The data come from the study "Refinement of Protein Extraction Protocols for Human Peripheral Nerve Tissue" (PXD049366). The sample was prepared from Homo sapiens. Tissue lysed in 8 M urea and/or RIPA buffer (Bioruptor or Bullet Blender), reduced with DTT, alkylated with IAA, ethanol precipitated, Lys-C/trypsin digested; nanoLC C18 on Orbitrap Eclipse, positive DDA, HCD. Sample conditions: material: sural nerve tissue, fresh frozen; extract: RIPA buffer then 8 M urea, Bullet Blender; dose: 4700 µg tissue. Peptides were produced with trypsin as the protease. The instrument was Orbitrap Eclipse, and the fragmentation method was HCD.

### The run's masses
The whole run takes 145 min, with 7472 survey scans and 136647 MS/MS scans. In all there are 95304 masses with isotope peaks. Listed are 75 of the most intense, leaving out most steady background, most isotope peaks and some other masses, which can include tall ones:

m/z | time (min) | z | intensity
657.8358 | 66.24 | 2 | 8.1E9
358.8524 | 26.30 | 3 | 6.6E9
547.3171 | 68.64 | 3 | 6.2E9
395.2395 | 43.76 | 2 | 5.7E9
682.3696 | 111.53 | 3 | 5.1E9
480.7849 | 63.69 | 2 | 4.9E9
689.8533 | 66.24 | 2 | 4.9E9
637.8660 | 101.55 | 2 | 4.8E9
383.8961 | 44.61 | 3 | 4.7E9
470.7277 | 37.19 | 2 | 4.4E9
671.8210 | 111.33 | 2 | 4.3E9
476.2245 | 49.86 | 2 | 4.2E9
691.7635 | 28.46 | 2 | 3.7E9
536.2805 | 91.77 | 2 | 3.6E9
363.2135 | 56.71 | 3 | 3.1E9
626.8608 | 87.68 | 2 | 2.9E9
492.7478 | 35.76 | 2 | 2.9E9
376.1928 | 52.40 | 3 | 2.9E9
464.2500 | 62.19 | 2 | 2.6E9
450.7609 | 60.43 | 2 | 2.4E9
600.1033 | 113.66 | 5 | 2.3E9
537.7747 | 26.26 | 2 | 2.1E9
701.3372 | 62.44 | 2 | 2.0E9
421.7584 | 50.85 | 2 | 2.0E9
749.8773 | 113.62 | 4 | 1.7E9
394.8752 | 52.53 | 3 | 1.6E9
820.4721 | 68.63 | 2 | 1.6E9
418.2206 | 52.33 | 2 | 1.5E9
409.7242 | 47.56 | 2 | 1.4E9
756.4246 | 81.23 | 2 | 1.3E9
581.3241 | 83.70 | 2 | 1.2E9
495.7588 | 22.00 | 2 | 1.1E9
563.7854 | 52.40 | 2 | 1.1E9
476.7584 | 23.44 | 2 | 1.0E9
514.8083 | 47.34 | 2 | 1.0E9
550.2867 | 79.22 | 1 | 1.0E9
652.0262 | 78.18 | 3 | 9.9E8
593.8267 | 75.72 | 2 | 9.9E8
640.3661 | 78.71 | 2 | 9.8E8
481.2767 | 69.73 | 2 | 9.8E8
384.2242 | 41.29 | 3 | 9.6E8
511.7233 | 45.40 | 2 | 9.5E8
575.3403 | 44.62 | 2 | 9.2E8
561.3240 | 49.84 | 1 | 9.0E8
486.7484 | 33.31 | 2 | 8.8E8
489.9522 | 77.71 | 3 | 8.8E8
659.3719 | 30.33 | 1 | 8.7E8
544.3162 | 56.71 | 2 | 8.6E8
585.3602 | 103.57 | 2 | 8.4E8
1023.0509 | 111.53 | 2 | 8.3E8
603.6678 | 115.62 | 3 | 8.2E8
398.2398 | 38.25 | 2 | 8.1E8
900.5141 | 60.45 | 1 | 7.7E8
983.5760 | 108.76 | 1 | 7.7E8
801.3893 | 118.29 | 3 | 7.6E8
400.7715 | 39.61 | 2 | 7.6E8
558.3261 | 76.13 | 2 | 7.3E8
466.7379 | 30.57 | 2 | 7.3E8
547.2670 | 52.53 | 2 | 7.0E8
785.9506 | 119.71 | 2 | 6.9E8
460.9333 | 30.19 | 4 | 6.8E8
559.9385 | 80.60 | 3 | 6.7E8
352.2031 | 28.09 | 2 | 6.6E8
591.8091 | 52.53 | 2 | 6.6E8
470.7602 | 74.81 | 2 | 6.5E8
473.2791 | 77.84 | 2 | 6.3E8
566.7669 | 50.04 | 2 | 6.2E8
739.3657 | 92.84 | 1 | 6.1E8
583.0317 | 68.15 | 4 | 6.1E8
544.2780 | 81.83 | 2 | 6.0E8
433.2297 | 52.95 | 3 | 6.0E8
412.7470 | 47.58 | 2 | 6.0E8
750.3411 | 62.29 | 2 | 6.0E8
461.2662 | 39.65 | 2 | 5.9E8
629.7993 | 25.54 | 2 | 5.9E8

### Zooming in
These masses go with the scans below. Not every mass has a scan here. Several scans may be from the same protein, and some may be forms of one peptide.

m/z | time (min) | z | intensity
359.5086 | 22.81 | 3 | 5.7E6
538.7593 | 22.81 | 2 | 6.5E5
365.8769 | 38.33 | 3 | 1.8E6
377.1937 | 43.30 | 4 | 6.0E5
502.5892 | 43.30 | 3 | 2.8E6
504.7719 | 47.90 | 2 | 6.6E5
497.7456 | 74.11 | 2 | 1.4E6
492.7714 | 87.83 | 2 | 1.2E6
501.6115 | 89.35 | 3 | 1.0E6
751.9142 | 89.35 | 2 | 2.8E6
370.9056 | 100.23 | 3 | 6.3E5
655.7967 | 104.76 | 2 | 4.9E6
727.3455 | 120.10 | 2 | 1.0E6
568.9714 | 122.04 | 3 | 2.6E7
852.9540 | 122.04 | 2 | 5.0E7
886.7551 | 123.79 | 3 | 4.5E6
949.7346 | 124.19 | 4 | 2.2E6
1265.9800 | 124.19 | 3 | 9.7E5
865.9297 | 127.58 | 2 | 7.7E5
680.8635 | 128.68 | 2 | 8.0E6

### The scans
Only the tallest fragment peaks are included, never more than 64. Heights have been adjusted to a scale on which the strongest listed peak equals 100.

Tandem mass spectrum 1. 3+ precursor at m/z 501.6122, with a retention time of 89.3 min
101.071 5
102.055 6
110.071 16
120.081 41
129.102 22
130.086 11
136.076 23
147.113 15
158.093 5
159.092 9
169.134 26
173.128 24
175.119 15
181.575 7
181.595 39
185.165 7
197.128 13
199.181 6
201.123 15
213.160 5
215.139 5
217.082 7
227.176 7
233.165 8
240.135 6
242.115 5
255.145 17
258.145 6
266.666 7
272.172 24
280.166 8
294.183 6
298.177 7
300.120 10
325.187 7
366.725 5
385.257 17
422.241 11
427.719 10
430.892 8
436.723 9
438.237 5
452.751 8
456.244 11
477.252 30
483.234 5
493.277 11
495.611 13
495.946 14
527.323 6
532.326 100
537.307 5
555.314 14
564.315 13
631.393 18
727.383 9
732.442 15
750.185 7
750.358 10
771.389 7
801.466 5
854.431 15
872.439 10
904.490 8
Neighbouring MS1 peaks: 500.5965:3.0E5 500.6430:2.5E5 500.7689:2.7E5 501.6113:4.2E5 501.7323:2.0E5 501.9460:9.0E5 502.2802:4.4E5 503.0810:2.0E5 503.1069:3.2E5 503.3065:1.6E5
Marked peaks:
- 102.055: immonium E
- 120.081: immonium F
- 158.093: y1-NH3
- 169.134: a2
- 173.128: internal VT-CO
- 175.119: y1
- 197.128: b2
- 201.123: internal VT
- 217.082: internal SE
- 240.135: internal TGV-H2O
- 255.145: y2-NH3
- 258.145: internal TGV
- 266.666: y4^2+
- 272.172: y2
- 280.166: b3-H2O
- 298.177: b3
- 366.725: y6^2+
- 385.257: y3
- 422.241: y7-H2O^2+
- 438.237: b5-H2O
- 456.244: b5
- 495.611: prec-H2O^3+
- 495.946: prec-H2O^3+ M+1
- 527.323: a6
- 532.326: y4
- 537.307: b6-H2O
- 555.314: b6
- 631.393: y5
- 732.442: y6
- 771.389: b8
- 854.431: b9-H2O
- 872.439: b9
Top candidate: PVTTGVSETVFLPR (99%)

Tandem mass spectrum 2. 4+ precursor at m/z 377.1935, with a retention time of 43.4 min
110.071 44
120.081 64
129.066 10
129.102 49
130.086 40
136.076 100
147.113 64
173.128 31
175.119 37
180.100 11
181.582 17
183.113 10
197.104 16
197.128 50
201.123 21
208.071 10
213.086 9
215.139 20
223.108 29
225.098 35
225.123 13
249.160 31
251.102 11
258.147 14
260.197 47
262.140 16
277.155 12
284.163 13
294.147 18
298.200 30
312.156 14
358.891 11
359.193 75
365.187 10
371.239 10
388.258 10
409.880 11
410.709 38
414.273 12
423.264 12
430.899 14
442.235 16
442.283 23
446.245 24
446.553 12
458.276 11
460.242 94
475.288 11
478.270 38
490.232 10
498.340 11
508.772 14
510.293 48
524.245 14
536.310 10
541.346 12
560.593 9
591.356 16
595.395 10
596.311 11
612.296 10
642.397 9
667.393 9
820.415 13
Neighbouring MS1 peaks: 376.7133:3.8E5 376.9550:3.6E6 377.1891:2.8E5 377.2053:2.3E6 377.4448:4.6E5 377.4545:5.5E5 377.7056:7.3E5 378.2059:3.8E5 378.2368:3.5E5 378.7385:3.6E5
Marked peaks:
- 110.071: immonium H
- 129.102: y1-H2O
- 130.086: y1-NH3
- 147.113: y1
- 180.100: y3^2+
- 197.104: a2
- 225.098: b2
- 262.140: y2
- 294.147: y5^2+
- 359.193: y3
- 410.709: b8^2+
- 460.242: b9^2+
- 490.232: y4
- 508.772: b10^2+
- 820.415: b8
Top candidate: SHLGRPDGVPMPDK (99%)

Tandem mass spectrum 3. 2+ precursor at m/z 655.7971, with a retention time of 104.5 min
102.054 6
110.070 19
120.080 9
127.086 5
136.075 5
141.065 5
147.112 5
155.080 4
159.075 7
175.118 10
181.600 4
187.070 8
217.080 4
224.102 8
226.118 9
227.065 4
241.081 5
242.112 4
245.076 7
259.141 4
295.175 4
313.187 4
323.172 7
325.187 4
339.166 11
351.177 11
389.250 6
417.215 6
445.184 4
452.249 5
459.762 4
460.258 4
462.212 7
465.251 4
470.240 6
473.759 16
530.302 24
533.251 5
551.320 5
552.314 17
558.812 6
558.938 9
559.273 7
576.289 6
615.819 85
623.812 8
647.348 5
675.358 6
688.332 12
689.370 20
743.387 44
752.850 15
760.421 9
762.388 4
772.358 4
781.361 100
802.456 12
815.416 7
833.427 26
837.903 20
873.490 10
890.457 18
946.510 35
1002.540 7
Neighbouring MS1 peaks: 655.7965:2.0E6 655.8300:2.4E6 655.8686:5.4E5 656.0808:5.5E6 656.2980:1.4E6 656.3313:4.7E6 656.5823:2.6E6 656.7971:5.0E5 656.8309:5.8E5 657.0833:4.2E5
Marked peaks: none made
Top candidate: unassigned

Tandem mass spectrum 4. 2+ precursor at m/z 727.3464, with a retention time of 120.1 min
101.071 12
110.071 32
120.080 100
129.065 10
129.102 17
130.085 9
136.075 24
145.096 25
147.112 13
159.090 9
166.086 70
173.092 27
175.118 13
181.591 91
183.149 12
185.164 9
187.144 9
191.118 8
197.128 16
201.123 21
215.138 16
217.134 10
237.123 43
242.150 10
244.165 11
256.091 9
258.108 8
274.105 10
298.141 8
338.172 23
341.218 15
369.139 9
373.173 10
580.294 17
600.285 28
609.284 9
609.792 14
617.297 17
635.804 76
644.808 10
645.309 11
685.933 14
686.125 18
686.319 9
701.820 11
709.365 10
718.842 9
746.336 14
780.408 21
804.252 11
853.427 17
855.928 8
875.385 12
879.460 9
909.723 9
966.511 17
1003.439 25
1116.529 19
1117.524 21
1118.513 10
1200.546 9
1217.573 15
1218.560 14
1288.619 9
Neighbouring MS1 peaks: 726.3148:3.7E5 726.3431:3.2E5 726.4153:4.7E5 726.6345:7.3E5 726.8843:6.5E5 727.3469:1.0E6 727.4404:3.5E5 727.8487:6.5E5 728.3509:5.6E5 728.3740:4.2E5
Marked peaks:
- 101.071: immonium Q
- 120.080: immonium F
- 129.102: a2
- 166.086: y1
- 237.123: y2
- 256.091: internal GTD-H2O
- 274.105: internal GTD
- 338.172: y3
- 373.173: b4
- 617.297: b6
- 718.842: prec-NH3^2+
- 746.336: b7
- 875.385: b8
- 1003.439: b9
- 1116.529: b10
- 1117.524: b10 M+1
- 1200.546: b11-NH3
- 1217.573: b11
- 1288.619: b12
Top candidate: VGTDMLEEQITAF (99%)

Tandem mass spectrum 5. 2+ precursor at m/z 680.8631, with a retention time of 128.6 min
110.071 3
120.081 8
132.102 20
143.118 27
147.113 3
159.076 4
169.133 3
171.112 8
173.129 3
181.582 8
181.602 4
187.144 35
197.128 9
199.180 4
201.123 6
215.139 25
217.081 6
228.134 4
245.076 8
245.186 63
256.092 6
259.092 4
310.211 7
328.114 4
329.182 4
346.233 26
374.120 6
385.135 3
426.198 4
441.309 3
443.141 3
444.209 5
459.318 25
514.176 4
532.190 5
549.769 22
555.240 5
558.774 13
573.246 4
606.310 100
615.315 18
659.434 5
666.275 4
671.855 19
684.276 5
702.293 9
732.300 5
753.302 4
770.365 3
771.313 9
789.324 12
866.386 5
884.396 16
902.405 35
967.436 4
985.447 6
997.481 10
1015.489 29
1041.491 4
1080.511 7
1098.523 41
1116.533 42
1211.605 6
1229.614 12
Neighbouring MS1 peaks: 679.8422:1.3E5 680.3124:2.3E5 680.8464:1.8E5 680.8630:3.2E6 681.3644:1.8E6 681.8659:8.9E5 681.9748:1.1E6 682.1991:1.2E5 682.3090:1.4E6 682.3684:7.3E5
Marked peaks:
- 132.102: y1
- 143.118: a2
- 159.076: internal GT
- 171.112: b2
- 173.129: internal SI-CO
- 187.144: internal LT-CO
- 197.128: internal LT-H2O
- 201.123: internal SI
- 215.139: internal LT
- 217.081: internal TD
- 228.134: b3
- 245.076: internal DE
- 245.186: y2
- 259.092: internal EE
- 329.182: b4
- 346.233: y3
- 374.120: internal DEE
- 426.198: b5-H2O
- 441.309: y4-H2O
- 444.209: b5
- 459.318: y4
- 555.240: b6-H2O
- 573.246: b6
- 659.434: y6
- 671.855: prec-H2O^2+
- 684.276: b7-H2O
- 702.293: b7
- 771.313: b8-H2O
- 789.324: b8
- 884.396: b9-H2O
- 902.405: b9
- 997.481: b10-H2O
- 1015.489: b10
- 1098.523: b11-H2O
- 1116.533: b11
- 1211.605: b12-H2O
- 1229.614: b12
Top candidate: GLGTDEESILTLL (99%)

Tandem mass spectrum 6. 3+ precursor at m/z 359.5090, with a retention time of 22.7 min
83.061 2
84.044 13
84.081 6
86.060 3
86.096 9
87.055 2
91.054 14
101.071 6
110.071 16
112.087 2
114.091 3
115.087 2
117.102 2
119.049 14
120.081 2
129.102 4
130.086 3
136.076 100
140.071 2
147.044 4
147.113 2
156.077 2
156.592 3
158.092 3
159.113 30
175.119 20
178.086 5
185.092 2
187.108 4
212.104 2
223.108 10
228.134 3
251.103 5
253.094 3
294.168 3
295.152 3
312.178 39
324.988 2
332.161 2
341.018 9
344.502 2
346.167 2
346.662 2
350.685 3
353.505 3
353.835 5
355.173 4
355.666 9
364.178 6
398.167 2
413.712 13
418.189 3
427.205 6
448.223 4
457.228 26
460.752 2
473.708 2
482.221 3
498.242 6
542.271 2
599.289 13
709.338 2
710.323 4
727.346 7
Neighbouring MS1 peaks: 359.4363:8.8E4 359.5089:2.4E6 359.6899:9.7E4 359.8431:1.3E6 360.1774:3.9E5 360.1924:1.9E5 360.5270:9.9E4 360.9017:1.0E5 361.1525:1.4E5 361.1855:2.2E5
Marked peaks:
- 84.044: immonium Q-NH3
- 101.071: immonium Q
- 110.071: immonium H
- 112.087: immonium R-NH3
- 136.076: immonium Y
- 156.592: y2^2+
- 158.092: y1-NH3
- 159.113: internal SV-CO
- 175.119: y1
- 187.108: internal SV
- 223.108: a2
- 228.134: internal VQ
- 251.103: b2
- 253.094: internal DH
- 294.168: y2-H2O
- 295.152: y2-NH3
- 312.178: y2
- 332.161: b3-H2O
- 353.505: prec-H2O^3+
- 353.835: prec-NH3^3+
- 355.173: y6-H2O^2+
- 355.666: y6-NH3^2+
- 364.178: y6^2+
- 413.712: y7^2+
- 427.205: y3
- 448.223: y8-H2O^2+
- 457.228: y8^2+
- 498.242: y4
- 599.289: y5
- 709.338: y6-H2O
- 710.323: y6-NH3
- 727.346: y6
Top candidate: YSVQTADHR (99%)

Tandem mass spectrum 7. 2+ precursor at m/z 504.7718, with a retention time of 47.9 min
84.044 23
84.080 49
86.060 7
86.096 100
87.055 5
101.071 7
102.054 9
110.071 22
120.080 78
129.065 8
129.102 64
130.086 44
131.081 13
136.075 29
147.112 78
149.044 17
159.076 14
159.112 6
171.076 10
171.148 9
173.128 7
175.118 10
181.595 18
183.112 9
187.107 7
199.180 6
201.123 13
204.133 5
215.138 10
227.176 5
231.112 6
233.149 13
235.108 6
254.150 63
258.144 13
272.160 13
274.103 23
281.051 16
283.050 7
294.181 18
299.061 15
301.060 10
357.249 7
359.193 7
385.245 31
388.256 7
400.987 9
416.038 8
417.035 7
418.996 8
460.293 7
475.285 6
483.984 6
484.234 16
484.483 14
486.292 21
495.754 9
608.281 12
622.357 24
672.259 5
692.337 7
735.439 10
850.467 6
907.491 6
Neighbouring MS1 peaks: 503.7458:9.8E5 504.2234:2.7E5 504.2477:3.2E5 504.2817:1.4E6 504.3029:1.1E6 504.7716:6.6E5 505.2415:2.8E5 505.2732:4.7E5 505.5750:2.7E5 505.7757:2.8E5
Marked peaks:
- 84.044: immonium Q-NH3
- 84.080: immonium K-NH3
- 86.096: immonium L/I
- 101.071: immonium Q
- 129.102: y1-H2O
- 130.086: y1-NH3
- 131.081: a2
- 136.075: immonium Y
- 147.112: y1
- 159.076: b2
- 258.144: y2-NH3
- 274.103: b3
- 388.256: y3
- 622.357: y5
- 735.439: y6
- 850.467: y7
- 907.491: y8
Top candidate: TGDIYAIQK (99%)

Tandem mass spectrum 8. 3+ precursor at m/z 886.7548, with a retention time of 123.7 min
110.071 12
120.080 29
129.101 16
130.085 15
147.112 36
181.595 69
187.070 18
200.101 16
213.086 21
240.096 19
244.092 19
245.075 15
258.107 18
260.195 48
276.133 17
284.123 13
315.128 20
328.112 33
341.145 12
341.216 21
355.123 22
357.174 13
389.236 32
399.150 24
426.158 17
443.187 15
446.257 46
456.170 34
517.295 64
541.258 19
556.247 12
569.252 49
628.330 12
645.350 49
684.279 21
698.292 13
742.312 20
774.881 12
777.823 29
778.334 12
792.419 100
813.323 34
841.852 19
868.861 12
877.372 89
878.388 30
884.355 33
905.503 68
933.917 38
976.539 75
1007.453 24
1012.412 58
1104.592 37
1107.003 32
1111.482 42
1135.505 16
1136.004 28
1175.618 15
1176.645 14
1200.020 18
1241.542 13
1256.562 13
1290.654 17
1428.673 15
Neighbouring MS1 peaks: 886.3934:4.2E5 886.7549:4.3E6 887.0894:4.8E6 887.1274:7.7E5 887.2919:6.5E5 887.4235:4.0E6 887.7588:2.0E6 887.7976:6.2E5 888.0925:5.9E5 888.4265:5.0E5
Marked peaks:
- 120.080: immonium F
- 129.101: y1-H2O
- 130.085: y1-NH3
- 147.112: y1
- 187.070: internal DA
- 200.101: internal AQ
- 213.086: b2
- 240.096: internal EQ-H2O
- 244.092: internal QD
- 245.075: internal DE
- 258.107: internal EQ
- 260.195: y2
- 276.133: internal FQ
- 284.123: internal PDA
- 315.128: internal QDA
- 328.112: b3
- 341.145: internal PDAG
- 357.174: internal QVE
- 389.236: y3
- 399.150: b4
- 443.187: internal QDAQ
- 446.257: y4
- 456.170: b5
- 517.295: y5
- 541.258: a6
- 569.252: b6
- 628.330: y6-NH3
- 645.350: y6
- 684.279: b7
- 792.419: y7
- 813.323: b8
- 884.355: b9
- 905.503: y8
- 976.539: y9
- 1012.412: b10
- 1104.592: y10
- 1111.482: b11
- 1290.654: y12
Top candidate: DPDAGIDEAQVEQDAQALFQAGELK (95%)

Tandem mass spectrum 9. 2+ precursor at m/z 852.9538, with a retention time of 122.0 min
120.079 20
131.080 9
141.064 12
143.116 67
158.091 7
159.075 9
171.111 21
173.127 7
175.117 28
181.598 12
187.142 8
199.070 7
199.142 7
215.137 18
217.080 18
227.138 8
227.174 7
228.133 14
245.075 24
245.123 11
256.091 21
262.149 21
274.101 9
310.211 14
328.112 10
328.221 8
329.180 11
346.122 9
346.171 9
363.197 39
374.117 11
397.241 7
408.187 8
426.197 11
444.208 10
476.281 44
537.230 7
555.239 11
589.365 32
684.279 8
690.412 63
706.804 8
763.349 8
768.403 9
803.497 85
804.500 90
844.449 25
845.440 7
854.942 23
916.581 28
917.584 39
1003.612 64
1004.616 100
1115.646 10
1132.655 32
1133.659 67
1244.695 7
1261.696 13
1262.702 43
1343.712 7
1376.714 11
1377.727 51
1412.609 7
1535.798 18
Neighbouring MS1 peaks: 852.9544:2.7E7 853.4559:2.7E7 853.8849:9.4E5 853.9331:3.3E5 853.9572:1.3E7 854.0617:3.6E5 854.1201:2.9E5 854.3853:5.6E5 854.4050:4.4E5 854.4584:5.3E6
Compared with scan 5, the neutral mass is about 344.18 Da heavier. Shared peaks include scan 5's b2, b3, b4 and b5. Shifted by that mass: that scan's y1 to 476.281 (y4 here), y2 to 589.365 (y5 here), y3 to 690.412 (y6 here), y4 to 803.497 (y7 here), y6 to 1003.612 (y9 here).
Marked peaks:
- 131.080: internal GT-CO
- 141.064: internal GT-H2O
- 143.116: a2
- 158.091: y1-NH3
- 159.075: internal GT
- 171.111: b2
- 175.117: y1
- 187.142: internal LT-CO
- 199.070: internal TD-H2O
- 215.137: internal LT
- 217.080: internal TD
- 227.174: internal IL
- 228.133: b3
- 245.075: internal DE
- 245.123: y2-NH3
- 256.091: internal GTD-H2O
- 262.149: y2
- 274.101: internal GTD
- 310.211: internal ILT-H2O
- 328.112: internal TDE-H2O
- 328.221: internal ILT
- 329.180: b4
- 346.122: internal TDE
- 346.171: y3-NH3
- 363.197: y3
- 374.117: internal DEE
- 426.197: b5-H2O
- 444.208: b5
- 476.281: y4
- 555.239: b6-H2O
- 589.365: y5
- 684.279: b7-H2O
- 690.412: y6
- 803.497: y7
- 916.581: y8
- 1003.612: y9
- 1132.655: y10
- 1261.696: y11
- 1376.714: y12
Top candidate: GLGTDEESILTLLTSR (99%)

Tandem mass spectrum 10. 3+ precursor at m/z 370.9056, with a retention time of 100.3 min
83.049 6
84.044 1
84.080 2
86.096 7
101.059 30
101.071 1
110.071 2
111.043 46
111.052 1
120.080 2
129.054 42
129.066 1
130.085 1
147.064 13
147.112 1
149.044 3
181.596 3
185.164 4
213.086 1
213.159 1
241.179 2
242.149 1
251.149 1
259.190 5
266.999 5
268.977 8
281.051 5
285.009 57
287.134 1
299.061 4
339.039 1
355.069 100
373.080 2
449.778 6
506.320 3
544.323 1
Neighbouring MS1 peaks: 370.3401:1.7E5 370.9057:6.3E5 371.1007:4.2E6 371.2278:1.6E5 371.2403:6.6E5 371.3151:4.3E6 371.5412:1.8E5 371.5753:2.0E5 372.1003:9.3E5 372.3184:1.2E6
Marked peaks:
- 84.080: immonium K-NH3
- 86.096: immonium L/I
- 110.071: immonium H
- 120.080: immonium F
- 130.085: y1-NH3
- 147.112: y1
- 185.164: a2
- 213.159: b2
- 449.778: y8^2+
- 506.320: y9^2+
- 544.323: y4
Top candidate: VLGALLHFLK (90%)

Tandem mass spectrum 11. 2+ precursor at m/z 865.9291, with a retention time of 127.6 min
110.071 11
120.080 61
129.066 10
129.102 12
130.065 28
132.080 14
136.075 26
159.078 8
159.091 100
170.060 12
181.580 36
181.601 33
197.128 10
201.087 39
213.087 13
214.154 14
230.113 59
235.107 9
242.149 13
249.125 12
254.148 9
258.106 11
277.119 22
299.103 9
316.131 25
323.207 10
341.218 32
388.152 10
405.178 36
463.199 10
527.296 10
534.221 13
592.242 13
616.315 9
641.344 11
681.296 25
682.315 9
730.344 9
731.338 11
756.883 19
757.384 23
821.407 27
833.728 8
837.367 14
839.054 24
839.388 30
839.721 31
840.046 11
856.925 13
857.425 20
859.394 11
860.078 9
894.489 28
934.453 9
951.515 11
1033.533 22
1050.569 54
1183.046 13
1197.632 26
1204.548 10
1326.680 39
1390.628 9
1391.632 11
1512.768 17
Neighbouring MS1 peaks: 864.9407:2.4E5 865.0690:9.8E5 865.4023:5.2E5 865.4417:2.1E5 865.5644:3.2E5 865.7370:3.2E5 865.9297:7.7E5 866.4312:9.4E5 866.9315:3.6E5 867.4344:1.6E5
Marked peaks:
- 120.080: immonium F
- 159.091: immonium W
- 197.128: internal PV
- 201.087: y2-H2O
- 214.154: a2
- 242.149: b2
- 249.125: internal FE-CO
- 254.148: internal GPV
- 277.119: internal FE
- 316.131: internal EW
- 323.207: b3-H2O
- 341.218: b3
- 405.178: y3
- 463.199: internal FEW
- 527.296: b4
- 534.221: y4
- 592.242: internal FEWE
- 641.344: b5
- 681.296: y5
- 837.367: y7
- 856.925: prec-H2O^2+
- 857.425: prec-NH3^2+
- 894.489: b8
- 951.515: b9
- 1033.533: b10-NH3
- 1050.569: b10
- 1197.632: b11
- 1204.548: y11
- 1326.680: b12
- 1390.628: y12
- 1391.632: y12 M+1
- 1512.768: b13
Top candidate: QIVWNGPVGVFEWEA (98%)

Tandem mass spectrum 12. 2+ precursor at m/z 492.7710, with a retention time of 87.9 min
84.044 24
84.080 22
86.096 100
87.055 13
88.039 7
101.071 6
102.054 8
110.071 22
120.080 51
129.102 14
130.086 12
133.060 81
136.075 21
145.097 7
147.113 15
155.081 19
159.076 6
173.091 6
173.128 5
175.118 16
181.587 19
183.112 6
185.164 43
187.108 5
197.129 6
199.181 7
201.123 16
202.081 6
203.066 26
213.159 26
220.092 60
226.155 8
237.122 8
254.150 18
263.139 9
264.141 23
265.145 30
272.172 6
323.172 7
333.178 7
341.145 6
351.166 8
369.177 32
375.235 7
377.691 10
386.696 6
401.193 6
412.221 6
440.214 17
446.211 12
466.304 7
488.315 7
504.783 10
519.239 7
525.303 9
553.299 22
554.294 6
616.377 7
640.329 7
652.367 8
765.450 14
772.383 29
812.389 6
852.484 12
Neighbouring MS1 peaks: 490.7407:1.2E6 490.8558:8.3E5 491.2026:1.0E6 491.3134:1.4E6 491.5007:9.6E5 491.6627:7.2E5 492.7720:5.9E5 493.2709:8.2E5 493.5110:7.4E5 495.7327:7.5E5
Marked peaks:
- 86.096: immonium L/I
- 87.055: immonium N
- 88.039: immonium D
- 133.060: y1
- 155.081: internal PG
- 173.128: internal LS-CO
- 183.112: internal LS-H2O
- 185.164: a2
- 201.123: internal LS
- 202.081: y2-H2O
- 203.066: y2-NH3
- 213.159: b2
- 220.092: y2
- 254.150: internal PGV
- 333.178: y3
- 369.177: internal PGVD
- 440.214: internal PGVDA
- 466.304: b5
- 519.239: y5
- 553.299: internal PGVDAL
- 652.367: b7
- 765.450: b8
- 772.383: y8
- 852.484: b9
Top candidate: VLPGVDALSN (99%)

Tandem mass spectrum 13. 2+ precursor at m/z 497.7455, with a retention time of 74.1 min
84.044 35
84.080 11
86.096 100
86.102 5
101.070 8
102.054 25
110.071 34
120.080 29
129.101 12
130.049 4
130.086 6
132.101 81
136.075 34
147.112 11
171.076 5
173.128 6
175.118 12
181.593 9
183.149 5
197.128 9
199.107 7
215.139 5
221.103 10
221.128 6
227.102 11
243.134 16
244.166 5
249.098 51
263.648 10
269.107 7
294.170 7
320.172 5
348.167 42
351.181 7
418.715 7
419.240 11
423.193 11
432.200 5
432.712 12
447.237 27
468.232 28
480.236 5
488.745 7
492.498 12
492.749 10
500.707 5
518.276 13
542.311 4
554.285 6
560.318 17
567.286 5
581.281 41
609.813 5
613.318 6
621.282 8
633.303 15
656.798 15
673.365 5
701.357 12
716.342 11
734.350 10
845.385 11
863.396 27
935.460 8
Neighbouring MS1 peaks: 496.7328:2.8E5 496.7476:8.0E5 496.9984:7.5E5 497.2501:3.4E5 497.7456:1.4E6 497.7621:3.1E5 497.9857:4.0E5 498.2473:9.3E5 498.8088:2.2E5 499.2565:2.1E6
Marked peaks:
- 84.044: a1
- 86.096: immonium L/I
- 101.070: immonium Q
- 102.054: immonium E
- 110.071: immonium H
- 132.101: y1
- 221.103: a2
- 243.134: y2-H2O
- 249.098: b2
- 320.172: a3
- 348.167: b3
- 419.240: a4
- 423.193: b8-H2O^2+
- 432.200: b8^2+
- 447.237: b4
- 488.745: prec-H2O^2+
- 518.276: b5
- 633.303: b6
- 716.342: b7-H2O
- 734.350: b7
- 845.385: b8-H2O
- 863.396: b8
Top candidate: [-17.0265]-QHVVADTEL (99%)

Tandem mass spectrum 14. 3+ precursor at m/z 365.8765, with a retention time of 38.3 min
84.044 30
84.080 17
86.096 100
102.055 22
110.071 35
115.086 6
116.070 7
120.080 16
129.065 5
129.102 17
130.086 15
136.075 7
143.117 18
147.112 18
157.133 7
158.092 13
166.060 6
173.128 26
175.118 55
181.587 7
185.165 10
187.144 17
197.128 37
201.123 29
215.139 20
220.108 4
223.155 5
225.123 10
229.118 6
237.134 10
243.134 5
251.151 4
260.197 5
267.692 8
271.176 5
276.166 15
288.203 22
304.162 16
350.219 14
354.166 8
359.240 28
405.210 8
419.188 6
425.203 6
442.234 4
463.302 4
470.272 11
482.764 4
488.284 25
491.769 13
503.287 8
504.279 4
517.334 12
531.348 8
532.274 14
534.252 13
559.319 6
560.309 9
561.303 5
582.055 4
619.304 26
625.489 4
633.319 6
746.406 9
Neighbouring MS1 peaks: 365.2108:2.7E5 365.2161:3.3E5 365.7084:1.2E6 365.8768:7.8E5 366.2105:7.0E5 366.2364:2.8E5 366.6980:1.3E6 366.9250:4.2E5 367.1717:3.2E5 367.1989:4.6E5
Marked peaks:
- 84.044: immonium E-H2O
- 86.096: immonium L/I
- 102.055: immonium E
- 110.071: immonium H
- 158.092: y1-NH3
- 175.118: y1
- 185.165: a2
- 276.166: y2
- 350.219: b3
- 405.210: y3
- 442.234: y7^2+
- 463.302: b4
- 482.764: y8-H2O^2+
- 491.769: y8^2+
- 534.252: y4
- 633.319: y5
- 746.406: y6
Top candidate: IVHLVEETR (99%)

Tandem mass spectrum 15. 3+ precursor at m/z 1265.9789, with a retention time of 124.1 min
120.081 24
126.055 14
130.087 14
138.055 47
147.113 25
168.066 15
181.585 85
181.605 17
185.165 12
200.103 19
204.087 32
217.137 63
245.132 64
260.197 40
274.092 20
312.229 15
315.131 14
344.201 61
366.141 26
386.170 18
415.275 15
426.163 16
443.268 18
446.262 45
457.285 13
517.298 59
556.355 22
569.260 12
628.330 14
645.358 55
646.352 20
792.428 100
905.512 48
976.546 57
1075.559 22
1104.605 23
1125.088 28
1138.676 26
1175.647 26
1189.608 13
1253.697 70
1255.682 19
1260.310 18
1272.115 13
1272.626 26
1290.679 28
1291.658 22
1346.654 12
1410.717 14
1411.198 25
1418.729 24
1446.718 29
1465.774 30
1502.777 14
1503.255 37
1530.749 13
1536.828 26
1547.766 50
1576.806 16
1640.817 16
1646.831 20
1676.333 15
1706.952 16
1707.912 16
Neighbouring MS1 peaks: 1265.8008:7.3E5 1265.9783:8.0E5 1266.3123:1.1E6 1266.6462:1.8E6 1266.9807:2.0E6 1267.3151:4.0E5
Relative to scan 8, this peptide measures about 1137.67 Da heavier. Shared peaks include that scan's y4, y5, y6, y7, y8, y9, y10 and y12. Moved by the same mass: that scan's b3 to 1465.774 (b13 here), b4 to 1536.828 (b14 here), b6 to 1706.952 (b16 here).
Marked peaks:
- 120.081: immonium F
- 130.087: y1-NH3
- 147.113: y1
- 200.103: internal QA
- 217.137: a2
- 245.132: b2
- 260.197: y2
- 312.229: internal LVV
- 315.131: internal QDA
- 344.201: b3
- 386.170: internal DAQA
- 415.275: a4
- 443.268: b4
- 446.262: y4
- 517.298: y5
- 556.355: b5
- 569.260: internal PDAGID
- 628.330: y6-NH3
- 645.358: y6
- 792.428: y7
- 905.512: y8
- 976.546: y9
- 1075.559: b20^2+
- 1104.605: y10
- 1125.088: b21^2+
- 1138.676: b10
- 1175.647: y11
- 1189.608: b22^2+
- 1253.697: b11
- 1260.310: prec-NH3^3+
- 1272.115: y24^2+
- 1272.626: y24^2+ M+1
- 1290.679: y12
- 1346.654: b25^2+
- 1410.717: b26^2+
- 1418.729: y13
- 1465.774: b13
- 1502.777: b28^2+
- 1530.749: y14-NH3
- 1536.828: b14
- 1547.766: y14
- 1576.806: b15-NH3
- 1646.831: y15
- 1706.952: b16
Top candidate: MLVVLLQANRDPDAGIDEAQVEQDAQALFQAGELK (99%)

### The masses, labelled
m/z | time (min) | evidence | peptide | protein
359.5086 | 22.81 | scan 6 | YSVQTADHR | FSCN1
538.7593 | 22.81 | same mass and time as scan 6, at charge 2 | YSVQTADHR | FSCN1
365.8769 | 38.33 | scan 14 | IVHLVEETR | CPXM2
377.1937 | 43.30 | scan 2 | SHLGRPDGVPMPDK | PGK1 (or a close relative)
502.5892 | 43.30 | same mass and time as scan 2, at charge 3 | SHLGRPDGVPMPDK | PGK1 (or a close relative)
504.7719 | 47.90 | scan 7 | TGDIYAIQK | CDH19
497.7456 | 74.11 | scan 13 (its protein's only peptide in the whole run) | [-17.0265]-QHVVADTEL | CD34 (rests on one peptide)
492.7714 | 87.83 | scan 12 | VLPGVDALSN | PGK1
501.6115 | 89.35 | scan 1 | PVTTGVSETVFLPR | HLA-DRA
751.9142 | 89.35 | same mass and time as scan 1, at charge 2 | PVTTGVSETVFLPR | HLA-DRA
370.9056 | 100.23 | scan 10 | VLGALLHFLK | EPB42
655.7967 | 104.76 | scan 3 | unassigned | -
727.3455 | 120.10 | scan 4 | VGTDMLEEQITAF | EEF1B2
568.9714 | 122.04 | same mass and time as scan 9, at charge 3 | GLGTDEESILTLLTSR | ANXA5
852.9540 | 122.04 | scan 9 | GLGTDEESILTLLTSR | ANXA5
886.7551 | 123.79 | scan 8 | DPDAGIDEAQVEQDAQALFQAGELK | ANXA5
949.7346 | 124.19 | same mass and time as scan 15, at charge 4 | MLVVLLQANRDPDAGIDEAQVEQDAQALFQAGELK | ANXA5
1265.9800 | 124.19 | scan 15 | MLVVLLQANRDPDAGIDEAQVEQDAQALFQAGELK | ANXA5
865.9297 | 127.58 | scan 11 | QIVWNGPVGVFEWEA | PGK1
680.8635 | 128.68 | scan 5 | GLGTDEESILTLL | ANXA5

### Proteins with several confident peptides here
- Scans 2, 11 and 12: 3 peptides of Phosphoglycerate kinase 1 (PGK1, P00558). These scans cover residues 62-75, 333-347 and 407-416 of its 417 residues. 1 of the peptides could also come from a close relative.
- Scans 5, 8, 9 and 15: 4 peptides of Annexin A5 (ANXA5, P08758). These scans cover residues 30-45 and 152-186 of its 320 residues.